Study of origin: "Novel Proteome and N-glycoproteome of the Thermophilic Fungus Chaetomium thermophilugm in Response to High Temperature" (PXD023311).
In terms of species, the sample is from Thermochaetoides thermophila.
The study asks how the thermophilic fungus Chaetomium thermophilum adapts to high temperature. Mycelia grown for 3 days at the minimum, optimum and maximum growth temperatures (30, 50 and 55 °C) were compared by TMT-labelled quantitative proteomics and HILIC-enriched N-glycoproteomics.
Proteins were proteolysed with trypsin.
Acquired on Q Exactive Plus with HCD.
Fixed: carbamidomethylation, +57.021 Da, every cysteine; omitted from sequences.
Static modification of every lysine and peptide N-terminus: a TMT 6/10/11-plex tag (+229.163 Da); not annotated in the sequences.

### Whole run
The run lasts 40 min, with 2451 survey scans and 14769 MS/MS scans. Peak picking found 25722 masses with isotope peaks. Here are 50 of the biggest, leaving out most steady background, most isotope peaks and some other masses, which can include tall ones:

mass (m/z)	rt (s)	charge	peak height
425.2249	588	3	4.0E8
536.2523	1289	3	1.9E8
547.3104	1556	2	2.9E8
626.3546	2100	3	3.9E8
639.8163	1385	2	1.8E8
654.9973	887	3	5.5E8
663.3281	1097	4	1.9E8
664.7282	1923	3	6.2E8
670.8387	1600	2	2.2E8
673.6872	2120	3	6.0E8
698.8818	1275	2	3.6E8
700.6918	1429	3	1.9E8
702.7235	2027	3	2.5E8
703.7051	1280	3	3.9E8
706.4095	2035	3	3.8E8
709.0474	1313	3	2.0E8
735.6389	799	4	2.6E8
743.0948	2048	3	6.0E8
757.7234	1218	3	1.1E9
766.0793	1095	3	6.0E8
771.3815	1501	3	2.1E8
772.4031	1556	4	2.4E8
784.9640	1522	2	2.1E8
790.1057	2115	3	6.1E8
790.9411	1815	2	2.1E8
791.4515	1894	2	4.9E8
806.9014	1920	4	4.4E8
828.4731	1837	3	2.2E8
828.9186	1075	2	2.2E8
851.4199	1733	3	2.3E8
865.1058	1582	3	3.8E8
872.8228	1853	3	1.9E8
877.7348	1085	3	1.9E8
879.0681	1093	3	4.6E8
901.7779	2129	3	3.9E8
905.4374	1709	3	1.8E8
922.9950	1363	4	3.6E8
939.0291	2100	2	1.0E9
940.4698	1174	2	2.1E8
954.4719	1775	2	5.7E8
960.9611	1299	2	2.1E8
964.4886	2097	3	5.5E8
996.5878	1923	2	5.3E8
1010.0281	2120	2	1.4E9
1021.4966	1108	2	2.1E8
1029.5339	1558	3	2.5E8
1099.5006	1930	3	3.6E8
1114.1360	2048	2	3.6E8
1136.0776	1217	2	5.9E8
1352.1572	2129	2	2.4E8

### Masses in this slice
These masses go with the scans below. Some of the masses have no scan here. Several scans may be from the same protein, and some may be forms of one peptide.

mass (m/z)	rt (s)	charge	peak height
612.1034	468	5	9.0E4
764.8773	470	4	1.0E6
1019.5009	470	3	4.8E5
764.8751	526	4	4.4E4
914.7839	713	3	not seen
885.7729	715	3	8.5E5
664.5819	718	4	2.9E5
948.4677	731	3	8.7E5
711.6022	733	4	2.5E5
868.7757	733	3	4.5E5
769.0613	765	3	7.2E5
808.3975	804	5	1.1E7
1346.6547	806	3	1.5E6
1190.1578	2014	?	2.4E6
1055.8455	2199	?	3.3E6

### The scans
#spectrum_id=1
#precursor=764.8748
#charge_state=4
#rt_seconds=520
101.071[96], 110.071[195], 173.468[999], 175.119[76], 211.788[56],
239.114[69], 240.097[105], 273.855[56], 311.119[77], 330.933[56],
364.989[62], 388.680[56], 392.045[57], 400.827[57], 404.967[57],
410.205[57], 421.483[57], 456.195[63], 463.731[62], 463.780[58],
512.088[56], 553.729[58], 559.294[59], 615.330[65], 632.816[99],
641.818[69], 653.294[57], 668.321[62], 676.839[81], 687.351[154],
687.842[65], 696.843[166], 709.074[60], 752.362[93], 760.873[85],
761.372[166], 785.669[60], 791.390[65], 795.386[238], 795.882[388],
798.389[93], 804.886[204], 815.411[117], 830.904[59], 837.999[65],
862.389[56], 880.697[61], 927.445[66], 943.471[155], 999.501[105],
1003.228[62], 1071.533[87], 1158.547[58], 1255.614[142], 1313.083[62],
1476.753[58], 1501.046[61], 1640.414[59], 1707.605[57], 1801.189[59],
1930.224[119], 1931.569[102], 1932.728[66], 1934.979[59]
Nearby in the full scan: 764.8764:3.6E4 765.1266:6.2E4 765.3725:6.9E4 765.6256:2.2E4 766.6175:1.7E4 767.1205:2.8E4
Interpreted peaks: [(175.119, "y1+ +R"), (559.294, "y4+ +QQQ"), (687.351, "y5+ +Q"), (815.411, "y6+ +Q"), (943.471, "y7+ +Q"), (1071.533, "y8+ +Q"), (1255.614, "y10+ +PS"), (676.839, "y11++ +P"), (615.330, "b3+ +QQE"), (999.501, "b6+ +QQQ"), (632.816, "b8++ +HQ"), (696.843, "b9++ +Q"), (760.873, "b10++ +Q"), (798.389, "y6-NH3+"), (668.321, "y11-NH3++"), (687.842, "b9-H2O++"), (752.362, "b10-NH3++"), (795.386, "b11-H2O++"), (795.882, "b11-NH3++"), (410.205, "internal QSPP"), (101.071, "Imm-Q"), (110.071, "Imm-H")]
ID: QQEQQQHQQQSPPPSQQQQQQQR
ID confidence: 0.99
From: Mitochondrial respiratory chain complexes assembly protein rca1-like protein (CTHT_0029080, G0S820, Chaetomium thermophilum)

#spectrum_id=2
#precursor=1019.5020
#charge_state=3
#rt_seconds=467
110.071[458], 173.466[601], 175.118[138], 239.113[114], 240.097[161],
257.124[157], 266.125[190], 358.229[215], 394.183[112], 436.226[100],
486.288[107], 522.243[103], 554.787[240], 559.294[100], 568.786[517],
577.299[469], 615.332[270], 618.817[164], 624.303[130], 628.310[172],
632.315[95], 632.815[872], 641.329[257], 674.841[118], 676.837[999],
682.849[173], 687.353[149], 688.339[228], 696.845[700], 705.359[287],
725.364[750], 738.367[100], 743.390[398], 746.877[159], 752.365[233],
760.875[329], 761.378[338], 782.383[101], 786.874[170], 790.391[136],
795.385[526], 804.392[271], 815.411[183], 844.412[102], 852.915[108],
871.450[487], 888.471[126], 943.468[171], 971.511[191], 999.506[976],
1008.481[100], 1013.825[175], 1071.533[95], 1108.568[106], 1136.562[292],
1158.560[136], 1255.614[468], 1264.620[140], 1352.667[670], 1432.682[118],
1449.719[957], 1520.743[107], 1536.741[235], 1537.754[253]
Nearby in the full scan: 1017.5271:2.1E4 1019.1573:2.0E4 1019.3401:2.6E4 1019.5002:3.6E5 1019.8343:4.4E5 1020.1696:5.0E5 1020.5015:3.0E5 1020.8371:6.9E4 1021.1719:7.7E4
The same neutral mass as scan 1, in a different charge state. Recurring here: scan 1's y1+, y4+, y5+, y6+, y7+, y8+, y10+ and y11++.
Interpreted peaks: [(175.118, "y1+ +R"), (559.294, "y4+ +QQQ"), (687.353, "y5+ +Q"), (815.411, "y6+ +Q"), (943.468, "y7+ +Q"), (1071.533, "y8+ +Q"), (1158.560, "y9+ +S"), (1255.614, "y10+ +P"), (628.310, "y10++"), (1352.667, "y11+ +P"), (676.837, "y11++"), (1449.719, "y12+ +P"), (725.364, "y12++"), (1536.741, "y13+ +S"), (358.229, "b1+ +Q"), (486.288, "b2+ +Q"), (615.332, "b3+ +E"), (743.390, "b4+ +Q"), (871.450, "b5+ +Q"), (999.506, "b6+ +Q"), (1136.562, "b7+ +H"), (568.786, "b7++"), (1264.620, "b8+ +Q"), (632.815, "b8++"), (696.845, "b9++ +Q"), (1520.743, "b10+ +Q"), (760.875, "b10++"), (804.392, "b11++ +S"), (852.915, "b12++ +P"), (1432.682, "y12-NH3+"), (624.303, "b8-NH3++"), (752.365, "b10-NH3++"), (795.385, "b11-H2O++"), (971.511, "a6+"), (1108.568, "a7+"), (1013.825, "precursor-NH3+++"), (257.124, "internal QQ"), (266.125, "internal QH"), (394.183, "internal QQH"), (522.243, "internal QQQH"), (110.071, "Imm-H"), (761.378, "b10++ iso1"), (1537.754, "y13+ iso1")]
ID: QQEQQQHQQQSPPPSQQQQQQQR
ID confidence: 0.99
From: Mitochondrial respiratory chain complexes assembly protein rca1-like protein (CTHT_0029080, G0S820, Chaetomium thermophilum)

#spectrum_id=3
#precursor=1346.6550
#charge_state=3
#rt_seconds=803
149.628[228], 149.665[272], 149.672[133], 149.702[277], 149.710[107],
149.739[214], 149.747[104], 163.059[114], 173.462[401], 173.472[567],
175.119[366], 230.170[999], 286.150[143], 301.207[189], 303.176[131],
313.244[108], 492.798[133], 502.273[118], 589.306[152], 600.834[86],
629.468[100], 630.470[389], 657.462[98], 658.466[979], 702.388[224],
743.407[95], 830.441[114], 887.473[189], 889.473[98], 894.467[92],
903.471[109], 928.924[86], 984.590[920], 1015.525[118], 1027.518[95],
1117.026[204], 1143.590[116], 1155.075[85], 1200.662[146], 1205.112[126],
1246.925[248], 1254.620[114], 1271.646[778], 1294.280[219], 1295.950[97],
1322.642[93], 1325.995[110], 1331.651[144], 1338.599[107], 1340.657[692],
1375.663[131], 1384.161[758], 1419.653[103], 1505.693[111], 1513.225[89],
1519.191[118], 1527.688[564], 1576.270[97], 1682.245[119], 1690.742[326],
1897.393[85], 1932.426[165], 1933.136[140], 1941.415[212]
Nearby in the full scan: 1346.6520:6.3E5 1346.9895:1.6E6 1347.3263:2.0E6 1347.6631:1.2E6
Interpreted peaks: [(175.119, "y1+ +R"), (303.176, "y2+ +Q"), (502.273, "y4+ +AQ"), (589.306, "y5+ +S"), (702.388, "y6+ +L"), (830.441, "y7+ +Q"), (887.473, "y8+ +G"), (1015.525, "y9+ +Q"), (1143.590, "y10+ +Q"), (1271.646, "y11+ +Q"), (1117.026, "y19++"), (1419.653, "y25++"), (1527.688, "y27++ +SE"), (1690.742, "y30++ +PND"), (301.207, "b1+ +A"), (658.466, "b2+ +K"), (984.590, "b5+ +PND"), (492.798, "b5++"), (1200.662, "b7+ +SE"), (600.834, "b7++"), (903.471, "b13++"), (1384.161, "b21++"), (1932.426, "b31++"), (286.150, "y2-NH3+"), (1254.620, "y11-NH3+"), (1519.191, "y27-NH3++"), (1682.245, "y30-NH3++"), (743.407, "b10-H2O++"), (894.467, "b13-H2O++"), (1375.663, "b21-NH3++"), (630.470, "a2+"), (1340.657, "precursor-H2O+++"), (230.170, "tag ion")]
ID: AKPNDSETTTSSQPQQQQSQDQQQGQLSAQQR plus a sodium ion in place of a proton (+21.982 Da), site not determined
ID confidence: 0.40
Lower-ranked matches: none of these, probability 0.60
From: Mitochondrial respiratory chain complexes assembly protein rca1-like protein (CTHT_0029080, G0S820, Chaetomium thermophilum), if the peptide is right

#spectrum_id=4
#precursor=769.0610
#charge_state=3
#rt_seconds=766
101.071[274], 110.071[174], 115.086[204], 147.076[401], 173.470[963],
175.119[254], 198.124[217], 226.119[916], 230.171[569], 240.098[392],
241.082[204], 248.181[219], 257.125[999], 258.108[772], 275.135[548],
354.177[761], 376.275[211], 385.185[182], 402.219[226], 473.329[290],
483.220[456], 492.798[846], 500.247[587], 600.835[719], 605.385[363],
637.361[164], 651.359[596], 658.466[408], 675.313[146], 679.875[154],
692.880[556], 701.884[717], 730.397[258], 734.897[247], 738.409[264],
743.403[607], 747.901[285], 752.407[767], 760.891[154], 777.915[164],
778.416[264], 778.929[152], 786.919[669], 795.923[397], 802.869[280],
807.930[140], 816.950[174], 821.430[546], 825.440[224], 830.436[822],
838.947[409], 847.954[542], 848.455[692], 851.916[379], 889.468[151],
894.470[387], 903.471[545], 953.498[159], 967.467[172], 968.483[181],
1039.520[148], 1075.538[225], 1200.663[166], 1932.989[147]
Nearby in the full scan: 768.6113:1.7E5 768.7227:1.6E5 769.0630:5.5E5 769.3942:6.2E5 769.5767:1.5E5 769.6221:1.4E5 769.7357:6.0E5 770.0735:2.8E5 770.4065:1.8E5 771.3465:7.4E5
Interpreted peaks: [(147.076, "y1+ +Q"), (275.135, "y2+ +Q"), (500.247, "y4+ +PQ"), (658.466, "b2+ +AK"), (492.798, "b5++ +PND"), (1200.663, "b7+ +SE"), (600.835, "b7++"), (651.359, "b8++ +T"), (701.884, "b9++ +T"), (752.407, "b10++ +T"), (795.923, "b11++ +S"), (903.471, "b13++ +SQ"), (257.125, "y2-H2O+"), (258.108, "y2-NH3+"), (385.185, "y3-H2O+"), (483.220, "y4-NH3+"), (692.880, "b9-H2O++"), (743.403, "b10-H2O++"), (786.919, "b11-H2O++"), (830.436, "b12-H2O++"), (894.470, "b13-H2O++"), (198.124, "internal QP-CO"), (226.119, "internal QP"), (354.177, "internal QPQ"), (101.071, "Imm-Q"), (230.171, "tag ion")]
ID: AKPNDSETTTSSQPQQQ
ID confidence: 0.99
From: Mitochondrial respiratory chain complexes assembly protein rca1-like protein (CTHT_0029080, G0S820, Chaetomium thermophilum)

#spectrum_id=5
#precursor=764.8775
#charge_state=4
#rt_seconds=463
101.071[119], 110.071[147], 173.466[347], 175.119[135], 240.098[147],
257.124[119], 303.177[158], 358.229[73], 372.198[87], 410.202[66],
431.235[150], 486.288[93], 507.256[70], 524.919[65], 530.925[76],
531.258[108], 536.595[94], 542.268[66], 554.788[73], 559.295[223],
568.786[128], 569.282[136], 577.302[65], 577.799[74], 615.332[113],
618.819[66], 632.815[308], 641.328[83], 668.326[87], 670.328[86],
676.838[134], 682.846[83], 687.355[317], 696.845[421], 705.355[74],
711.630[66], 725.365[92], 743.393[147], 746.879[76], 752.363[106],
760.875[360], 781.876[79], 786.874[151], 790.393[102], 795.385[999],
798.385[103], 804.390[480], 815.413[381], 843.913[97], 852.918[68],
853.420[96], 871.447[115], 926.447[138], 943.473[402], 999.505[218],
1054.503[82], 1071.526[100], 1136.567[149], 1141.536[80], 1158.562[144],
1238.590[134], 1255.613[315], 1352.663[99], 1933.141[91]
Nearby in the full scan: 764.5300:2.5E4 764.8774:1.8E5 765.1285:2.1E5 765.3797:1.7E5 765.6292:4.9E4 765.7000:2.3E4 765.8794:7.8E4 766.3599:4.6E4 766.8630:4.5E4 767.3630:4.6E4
The same neutral mass as scan 2, at another charge and at about the same time. Shared peaks include scan 2's y6+, y7+, y8+, y9+, y10+, y11+, y11++ and y12++.
Interpreted peaks: [(175.119, "y1+ +R"), (303.177, "y2+ +Q"), (431.235, "y3+ +Q"), (559.295, "y4+ +Q"), (687.355, "y5+ +Q"), (815.413, "y6+ +Q"), (943.473, "y7+ +Q"), (1071.526, "y8+ +Q"), (1158.562, "y9+ +S"), (1255.613, "y10+ +P"), (1352.663, "y11+ +P"), (676.838, "y11++"), (725.365, "y12++ +P"), (358.229, "b1+ +Q"), (486.288, "b2+ +Q"), (615.332, "b3+ +E"), (743.393, "b4+ +Q"), (871.447, "b5+ +Q"), (999.505, "b6+ +Q"), (1136.567, "b7+ +H"), (568.786, "b7++"), (632.815, "b8++ +Q"), (696.845, "b9++ +Q"), (760.875, "b10++ +Q"), (804.390, "b11++ +S"), (852.918, "b12++ +P"), (542.268, "y4-NH3+"), (670.328, "y5-NH3+"), (798.385, "y6-NH3+"), (926.447, "y7-NH3+"), (1054.503, "y8-NH3+"), (1141.536, "y9-NH3+"), (1238.590, "y10-NH3+"), (668.326, "y11-NH3++"), (752.363, "b10-NH3++"), (795.385, "b11-H2O++"), (843.913, "b12-H2O++"), (257.124, "internal QQ"), (410.202, "internal QSPP"), (507.256, "internal PPPSQ"), (101.071, "Imm-Q"), (110.071, "Imm-H"), (569.282, "b7++ iso1"), (853.420, "b12++ iso1")]
ID: QQEQQQHQQQSPPPSQQQQQQQR
ID confidence: 0.99
From: Mitochondrial respiratory chain complexes assembly protein rca1-like protein (CTHT_0029080, G0S820, Chaetomium thermophilum)

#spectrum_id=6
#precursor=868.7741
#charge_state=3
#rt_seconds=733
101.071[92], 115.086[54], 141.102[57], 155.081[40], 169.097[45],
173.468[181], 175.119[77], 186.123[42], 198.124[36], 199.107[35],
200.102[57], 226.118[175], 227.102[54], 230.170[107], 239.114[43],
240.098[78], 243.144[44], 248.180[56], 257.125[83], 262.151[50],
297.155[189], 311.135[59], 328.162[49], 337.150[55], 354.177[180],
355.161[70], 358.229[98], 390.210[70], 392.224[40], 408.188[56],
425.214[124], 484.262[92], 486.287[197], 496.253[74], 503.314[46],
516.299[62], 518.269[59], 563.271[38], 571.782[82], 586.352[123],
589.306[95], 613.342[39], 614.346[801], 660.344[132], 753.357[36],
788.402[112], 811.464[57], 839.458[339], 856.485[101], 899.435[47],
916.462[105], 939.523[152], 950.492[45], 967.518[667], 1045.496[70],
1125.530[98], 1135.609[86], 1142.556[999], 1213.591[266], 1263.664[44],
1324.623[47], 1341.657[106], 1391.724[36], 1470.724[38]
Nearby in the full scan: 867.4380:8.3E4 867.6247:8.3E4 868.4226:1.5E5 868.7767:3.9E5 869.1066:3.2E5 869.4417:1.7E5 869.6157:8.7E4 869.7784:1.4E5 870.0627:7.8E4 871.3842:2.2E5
Interpreted peaks: [(175.119, "y1+ +R"), (262.151, "y2+ +S"), (390.210, "y3+ +Q"), (518.269, "y4+ +Q"), (589.306, "y5+ +A"), (660.344, "y6+ +A"), (788.402, "y7+ +Q"), (916.462, "y8+ +Q"), (1045.496, "y9+ +E"), (1142.556, "y10+ +P"), (571.782, "y10++"), (1213.591, "y11+ +A"), (1341.657, "y12+ +Q"), (358.229, "b1+ +Q"), (486.287, "b2+ +Q"), (614.346, "b3+ +Q"), (839.458, "b5+ +PQ"), (967.518, "b6+ +Q"), (1135.609, "b8+ +PA"), (1263.664, "b9+ +Q"), (1391.724, "b10+ +Q"), (899.435, "y8-NH3+"), (1125.530, "y10-NH3+"), (563.271, "y10-NH3++"), (1324.623, "y12-NH3+"), (950.492, "b6-NH3+"), (586.352, "a3+"), (811.464, "a5+"), (939.523, "a6+"), (141.102, "internal PA-CO"), (169.097, "internal PA"), (198.124, "internal QP-CO"), (199.107, "internal PE-CO"), (200.102, "internal AQ"), (226.118, "internal QP"), (227.102, "internal PE"), (257.125, "internal QQ"), (297.155, "internal QPA"), (328.162, "internal AQQ"), (337.150, "internal PEQ-H2O"), (354.177, "internal QQP"), (355.161, "internal PEQ"), (425.214, "internal QQPA"), (496.253, "internal PAQQA"), (101.071, "Imm-Q"), (230.170, "tag ion")]
ID: QQQPQQPAQQAPEQQAAQQSR
ID confidence: 0.99
From: Mitochondrial respiratory chain complexes assembly protein rca1-like protein (CTHT_0029080, G0S820, Chaetomium thermophilum)

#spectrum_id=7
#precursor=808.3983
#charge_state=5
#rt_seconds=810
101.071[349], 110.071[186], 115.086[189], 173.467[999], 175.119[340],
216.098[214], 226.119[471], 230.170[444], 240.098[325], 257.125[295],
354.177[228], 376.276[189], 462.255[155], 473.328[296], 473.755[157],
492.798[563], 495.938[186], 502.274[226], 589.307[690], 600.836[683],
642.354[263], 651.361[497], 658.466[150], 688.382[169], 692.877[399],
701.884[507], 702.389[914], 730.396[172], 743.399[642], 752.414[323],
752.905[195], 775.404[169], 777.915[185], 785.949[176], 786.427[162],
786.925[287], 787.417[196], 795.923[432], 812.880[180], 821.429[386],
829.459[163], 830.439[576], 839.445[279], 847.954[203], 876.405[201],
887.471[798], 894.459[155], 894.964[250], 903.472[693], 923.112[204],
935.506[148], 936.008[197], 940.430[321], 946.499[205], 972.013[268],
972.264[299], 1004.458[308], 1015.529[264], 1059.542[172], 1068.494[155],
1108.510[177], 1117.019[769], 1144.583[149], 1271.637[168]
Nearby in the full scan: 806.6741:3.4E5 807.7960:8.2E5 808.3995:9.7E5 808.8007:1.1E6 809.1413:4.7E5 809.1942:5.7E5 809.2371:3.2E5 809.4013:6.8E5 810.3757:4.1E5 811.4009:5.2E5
Compared with scan 4, this peptide measures about 1732.79 Da heavier. The peaks in common include that scan's b2+, b5++, b7++, b8++, b9++, b10++, b11++ and b13++.
Interpreted peaks: [(175.119, "y1+ +R"), (502.274, "y4+ +AQQ"), (589.307, "y5+ +S"), (702.389, "y6+ +L"), (887.471, "y8+ +GQ"), (1015.529, "y9+ +Q"), (1271.637, "y11+ +QQ"), (876.405, "y15++"), (940.430, "y16++ +Q"), (1004.458, "y17++ +Q"), (1068.494, "y18++ +Q"), (1117.019, "y19++ +P"), (658.466, "b2+ +AK"), (492.798, "b5++ +PND"), (600.836, "b7++ +SE"), (651.361, "b8++ +T"), (701.884, "b9++ +T"), (752.414, "b10++ +T"), (795.923, "b11++ +S"), (839.445, "b12++ +S"), (903.472, "b13++ +Q"), (1108.510, "y19-NH3++"), (642.354, "b8-H2O++"), (692.877, "b9-H2O++"), (743.399, "b10-H2O++"), (786.925, "b11-H2O++"), (787.417, "b11-NH3++"), (894.459, "b13-H2O++"), (894.964, "b13-NH3++"), (216.098, "internal SQ"), (226.119, "internal QP"), (257.125, "internal QQ"), (354.177, "internal QPQ"), (101.071, "Imm-Q"), (230.170, "tag ion")]
ID: AKPNDSETTTSSQPQQQQSQDQQQGQLSAQQR with a sodium ion in place of a proton (+21.982 Da); the site is not settled
ID confidence: 0.90
From: Mitochondrial respiratory chain complexes assembly protein rca1-like protein (CTHT_0029080, G0S820, Chaetomium thermophilum)

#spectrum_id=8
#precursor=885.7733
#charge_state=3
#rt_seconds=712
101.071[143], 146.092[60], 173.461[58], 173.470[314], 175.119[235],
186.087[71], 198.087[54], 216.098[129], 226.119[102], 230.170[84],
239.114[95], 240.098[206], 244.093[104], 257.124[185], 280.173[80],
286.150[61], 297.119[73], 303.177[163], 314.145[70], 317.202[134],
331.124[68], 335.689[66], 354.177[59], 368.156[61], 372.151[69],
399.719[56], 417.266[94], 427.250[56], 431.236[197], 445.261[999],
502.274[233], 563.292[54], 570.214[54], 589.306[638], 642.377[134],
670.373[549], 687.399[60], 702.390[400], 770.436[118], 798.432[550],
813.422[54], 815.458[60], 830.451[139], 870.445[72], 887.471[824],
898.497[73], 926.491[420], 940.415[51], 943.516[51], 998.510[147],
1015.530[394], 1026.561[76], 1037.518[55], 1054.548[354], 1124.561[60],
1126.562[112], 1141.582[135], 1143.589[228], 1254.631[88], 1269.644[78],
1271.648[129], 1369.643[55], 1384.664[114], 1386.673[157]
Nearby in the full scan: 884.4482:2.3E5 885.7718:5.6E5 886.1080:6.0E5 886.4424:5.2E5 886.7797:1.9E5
Relative to scan 7, the neutral mass is about 1382.66 Da lighter. Shared peaks include scan 7's y1+, y4+, y5+, y6+, y8+, y9+ and y11+.
Interpreted peaks: [(175.119, "y1+ +R"), (303.177, "y2+ +Q"), (431.236, "y3+ +Q"), (502.274, "y4+ +A"), (589.306, "y5+ +S"), (702.390, "y6+ +L"), (830.451, "y7+ +Q"), (887.471, "y8+ +G"), (1015.530, "y9+ +Q"), (1143.589, "y10+ +Q"), (1271.648, "y11+ +Q"), (1386.673, "y12+ +D"), (317.202, "b1+ +S"), (445.261, "b2+ +Q"), (670.373, "b4+ +PQ"), (798.432, "b5+ +Q"), (926.491, "b6+ +Q"), (1054.548, "b7+ +Q"), (1141.582, "b8+ +S"), (1269.644, "b9+ +Q"), (1384.664, "b10+ +D"), (286.150, "y2-NH3+"), (813.422, "y7-NH3+"), (870.445, "y8-NH3+"), (998.510, "y9-NH3+"), (1126.562, "y10-NH3+"), (563.292, "y10-H2O++"), (1254.631, "y11-NH3+"), (1369.643, "y12-NH3+"), (427.250, "b2-H2O+"), (1037.518, "b7-NH3+"), (1124.561, "b8-NH3+"), (417.266, "a2+"), (642.377, "a4+"), (770.436, "a5+"), (898.497, "a6+"), (186.087, "internal QG"), (198.087, "internal QS-H2O"), (216.098, "internal QS"), (226.119, "internal QP"), (244.093, "internal QD"), (257.124, "internal QQ"), (314.145, "internal QQG"), (331.124, "internal SQD"), (354.177, "internal QPQ"), (372.151, "internal QDQ"), (101.071, "Imm-Q"), (230.170, "tag ion")]
ID: SQPQQQQSQDQQQGQLSAQQR
ID confidence: 0.99
From: Mitochondrial respiratory chain complexes assembly protein rca1-like protein (CTHT_0029080, G0S820, Chaetomium thermophilum)

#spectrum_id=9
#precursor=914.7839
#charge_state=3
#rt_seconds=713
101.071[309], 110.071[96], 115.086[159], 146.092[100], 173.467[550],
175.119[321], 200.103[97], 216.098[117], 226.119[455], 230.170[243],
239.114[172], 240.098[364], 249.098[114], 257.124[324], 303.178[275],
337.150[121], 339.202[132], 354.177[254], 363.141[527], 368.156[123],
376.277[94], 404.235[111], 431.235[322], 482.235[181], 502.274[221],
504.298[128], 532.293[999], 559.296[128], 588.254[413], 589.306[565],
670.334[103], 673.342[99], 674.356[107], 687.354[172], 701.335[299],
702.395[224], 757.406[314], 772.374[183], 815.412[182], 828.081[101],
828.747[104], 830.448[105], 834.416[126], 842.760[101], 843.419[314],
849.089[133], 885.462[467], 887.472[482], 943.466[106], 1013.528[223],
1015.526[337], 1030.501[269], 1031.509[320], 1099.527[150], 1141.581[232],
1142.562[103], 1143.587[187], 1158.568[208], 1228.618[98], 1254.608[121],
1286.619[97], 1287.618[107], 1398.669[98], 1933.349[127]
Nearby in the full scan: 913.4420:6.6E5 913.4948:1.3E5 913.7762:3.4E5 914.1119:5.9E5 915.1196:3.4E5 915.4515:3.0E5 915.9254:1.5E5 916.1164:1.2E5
Relative to scan 8, this peptide measures about 87.03 Da heavier. Shared peaks include that scan's y3+, y4+, y5+, y6+, y7+, y8+, y9+ and y10+. Moved by the same mass: scan 8's b1+ to 404.235 (b2+ here), b2+ to 532.293 (b3+ here), b4+ to 757.406 (b5+ here), b5+ to 885.462 (b6+ here), b6+ to 1013.528 (b7+ here).
Interpreted peaks: [(175.119, "y1+ +R"), (303.178, "y2+ +Q"), (431.235, "y3+ +Q"), (502.274, "y4+ +A"), (589.306, "y5+ +S"), (702.395, "y6+ +L"), (830.448, "y7+ +Q"), (887.472, "y8+ +G"), (1015.526, "y9+ +Q"), (1143.587, "y10+ +Q"), (404.235, "b2+ +SS"), (532.293, "b3+ +Q"), (757.406, "b5+ +PQ"), (885.462, "b6+ +Q"), (1013.528, "b7+ +Q"), (1141.581, "b8+ +Q"), (1228.618, "b9+ +S"), (504.298, "a3+"), (354.177, "internal QPQ"), (482.235, "internal QPQQ"), (101.071, "Imm-Q"), (230.170, "tag ion")]
ID: SSQPQQQQSQDQQQGQLSAQQR
ID confidence: 0.99
From: Mitochondrial respiratory chain complexes assembly protein rca1-like protein (CTHT_0029080, G0S820, Chaetomium thermophilum)

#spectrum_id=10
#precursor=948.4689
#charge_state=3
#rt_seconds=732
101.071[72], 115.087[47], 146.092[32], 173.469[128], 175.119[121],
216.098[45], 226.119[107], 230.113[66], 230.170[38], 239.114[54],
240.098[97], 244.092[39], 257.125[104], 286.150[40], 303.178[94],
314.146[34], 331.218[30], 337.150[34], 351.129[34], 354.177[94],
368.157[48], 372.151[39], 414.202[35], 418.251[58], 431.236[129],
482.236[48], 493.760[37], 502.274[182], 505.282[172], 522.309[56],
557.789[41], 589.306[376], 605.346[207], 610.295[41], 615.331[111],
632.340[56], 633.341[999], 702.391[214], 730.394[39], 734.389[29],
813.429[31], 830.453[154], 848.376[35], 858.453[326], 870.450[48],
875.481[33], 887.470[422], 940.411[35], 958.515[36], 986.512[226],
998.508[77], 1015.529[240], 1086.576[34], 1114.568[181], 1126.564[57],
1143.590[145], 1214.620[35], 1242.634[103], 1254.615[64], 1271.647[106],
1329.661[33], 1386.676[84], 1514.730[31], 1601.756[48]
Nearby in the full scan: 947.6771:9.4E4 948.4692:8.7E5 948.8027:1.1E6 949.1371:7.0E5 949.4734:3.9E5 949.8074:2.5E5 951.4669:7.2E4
Relative to scan 9, this peptide measures about 101.05 Da heavier. Recurring here: scan 9's y3+, y4+, y5+, y6+, y7+, y8+, y9+ and y10+. Moved by the same mass: that scan's b2+ to 505.282 (b3+ here), b3+ to 633.341 (b4+ here), b5+ to 858.453 (b6+ here), b6+ to 986.512 (b7+ here), b7+ to 1114.568 (b8+ here).
Interpreted peaks: [(175.119, "y1+ +R"), (303.178, "y2+ +Q"), (431.236, "y3+ +Q"), (502.274, "y4+ +A"), (589.306, "y5+ +S"), (702.391, "y6+ +L"), (830.453, "y7+ +Q"), (887.470, "y8+ +G"), (1015.529, "y9+ +Q"), (1143.590, "y10+ +Q"), (1271.647, "y11+ +Q"), (1386.676, "y12+ +D"), (1514.730, "y13+ +Q"), (1601.756, "y14+ +S"), (331.218, "b1+ +T"), (418.251, "b2+ +S"), (505.282, "b3+ +S"), (633.341, "b4+ +Q"), (730.394, "b5+ +P"), (858.453, "b6+ +Q"), (986.512, "b7+ +Q"), (1114.568, "b8+ +Q"), (1242.634, "b9+ +Q"), (1329.661, "b10+ +S"), (286.150, "y2-NH3+"), (813.429, "y7-NH3+"), (870.450, "y8-NH3+"), (998.508, "y9-NH3+"), (1126.564, "y10-NH3+"), (1254.615, "y11-NH3+"), (615.331, "b4-H2O+"), (605.346, "a4+"), (958.515, "a7+"), (1086.576, "a8+"), (216.098, "internal SQ"), (226.119, "internal QP"), (244.092, "internal QD"), (257.125, "internal QQ"), (314.146, "internal QQG"), (354.177, "internal QPQ"), (372.151, "internal QDQ"), (482.236, "internal QPQQ"), (610.295, "internal PQQQQ"), (101.071, "Imm-Q"), (230.170, "tag ion")]
ID: TSSQPQQQQSQDQQQGQLSAQQR
ID confidence: 0.99
From: Mitochondrial respiratory chain complexes assembly protein rca1-like protein (CTHT_0029080, G0S820, Chaetomium thermophilum)

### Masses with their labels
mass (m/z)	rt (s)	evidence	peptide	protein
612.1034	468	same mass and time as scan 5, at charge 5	QQEQQQHQQQSPPPSQQQQQQQR	Mitochondrial respiratory chain complexes assembly protein rca1-like protein (G0S820)
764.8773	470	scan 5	QQEQQQHQQQSPPPSQQQQQQQR	Mitochondrial respiratory chain complexes assembly protein rca1-like protein (G0S820)
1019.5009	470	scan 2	QQEQQQHQQQSPPPSQQQQQQQR	Mitochondrial respiratory chain complexes assembly protein rca1-like protein (G0S820)
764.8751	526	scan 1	QQEQQQHQQQSPPPSQQQQQQQR	Mitochondrial respiratory chain complexes assembly protein rca1-like protein (G0S820)
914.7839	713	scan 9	SSQPQQQQSQDQQQGQLSAQQR	Mitochondrial respiratory chain complexes assembly protein rca1-like protein (G0S820)
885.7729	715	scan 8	SQPQQQQSQDQQQGQLSAQQR	Mitochondrial respiratory chain complexes assembly protein rca1-like protein (G0S820)
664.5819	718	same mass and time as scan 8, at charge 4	SQPQQQQSQDQQQGQLSAQQR	Mitochondrial respiratory chain complexes assembly protein rca1-like protein (G0S820)
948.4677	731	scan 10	TSSQPQQQQSQDQQQGQLSAQQR	Mitochondrial respiratory chain complexes assembly protein rca1-like protein (G0S820)
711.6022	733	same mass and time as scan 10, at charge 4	TSSQPQQQQSQDQQQGQLSAQQR	Mitochondrial respiratory chain complexes assembly protein rca1-like protein (G0S820)
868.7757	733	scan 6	QQQPQQPAQQAPEQQAAQQSR	Mitochondrial respiratory chain complexes assembly protein rca1-like protein (G0S820)
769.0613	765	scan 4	AKPNDSETTTSSQPQQQ	Mitochondrial respiratory chain complexes assembly protein rca1-like protein (G0S820)
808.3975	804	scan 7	AKPNDSETTTSSQPQQQQSQDQQQGQLSAQQR with a sodium ion in place of a proton (+21.982 Da) (unlocalised)	Mitochondrial respiratory chain complexes assembly protein rca1-like protein (G0S820)
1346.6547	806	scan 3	AKPNDSETTTSSQPQQQQSQDQQQGQLSAQQR plus a sodium ion in place of a proton (+21.982 Da), site not determined (only a guess)	Mitochondrial respiratory chain complexes assembly protein rca1-like protein (G0S820), if the peptide is right
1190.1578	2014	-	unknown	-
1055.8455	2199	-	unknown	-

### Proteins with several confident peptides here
- Scans 1, 2, 4, 5, 6, 7, 8, 9 and 10: 7 peptides of Mitochondrial respiratory chain complexes assembly protein rca1-like protein (CTHT_0029080, G0S820, Chaetomium thermophilum). These scans cover residues 170-201 and 210-253 of its 953 residues. Scan 3 may belong here too.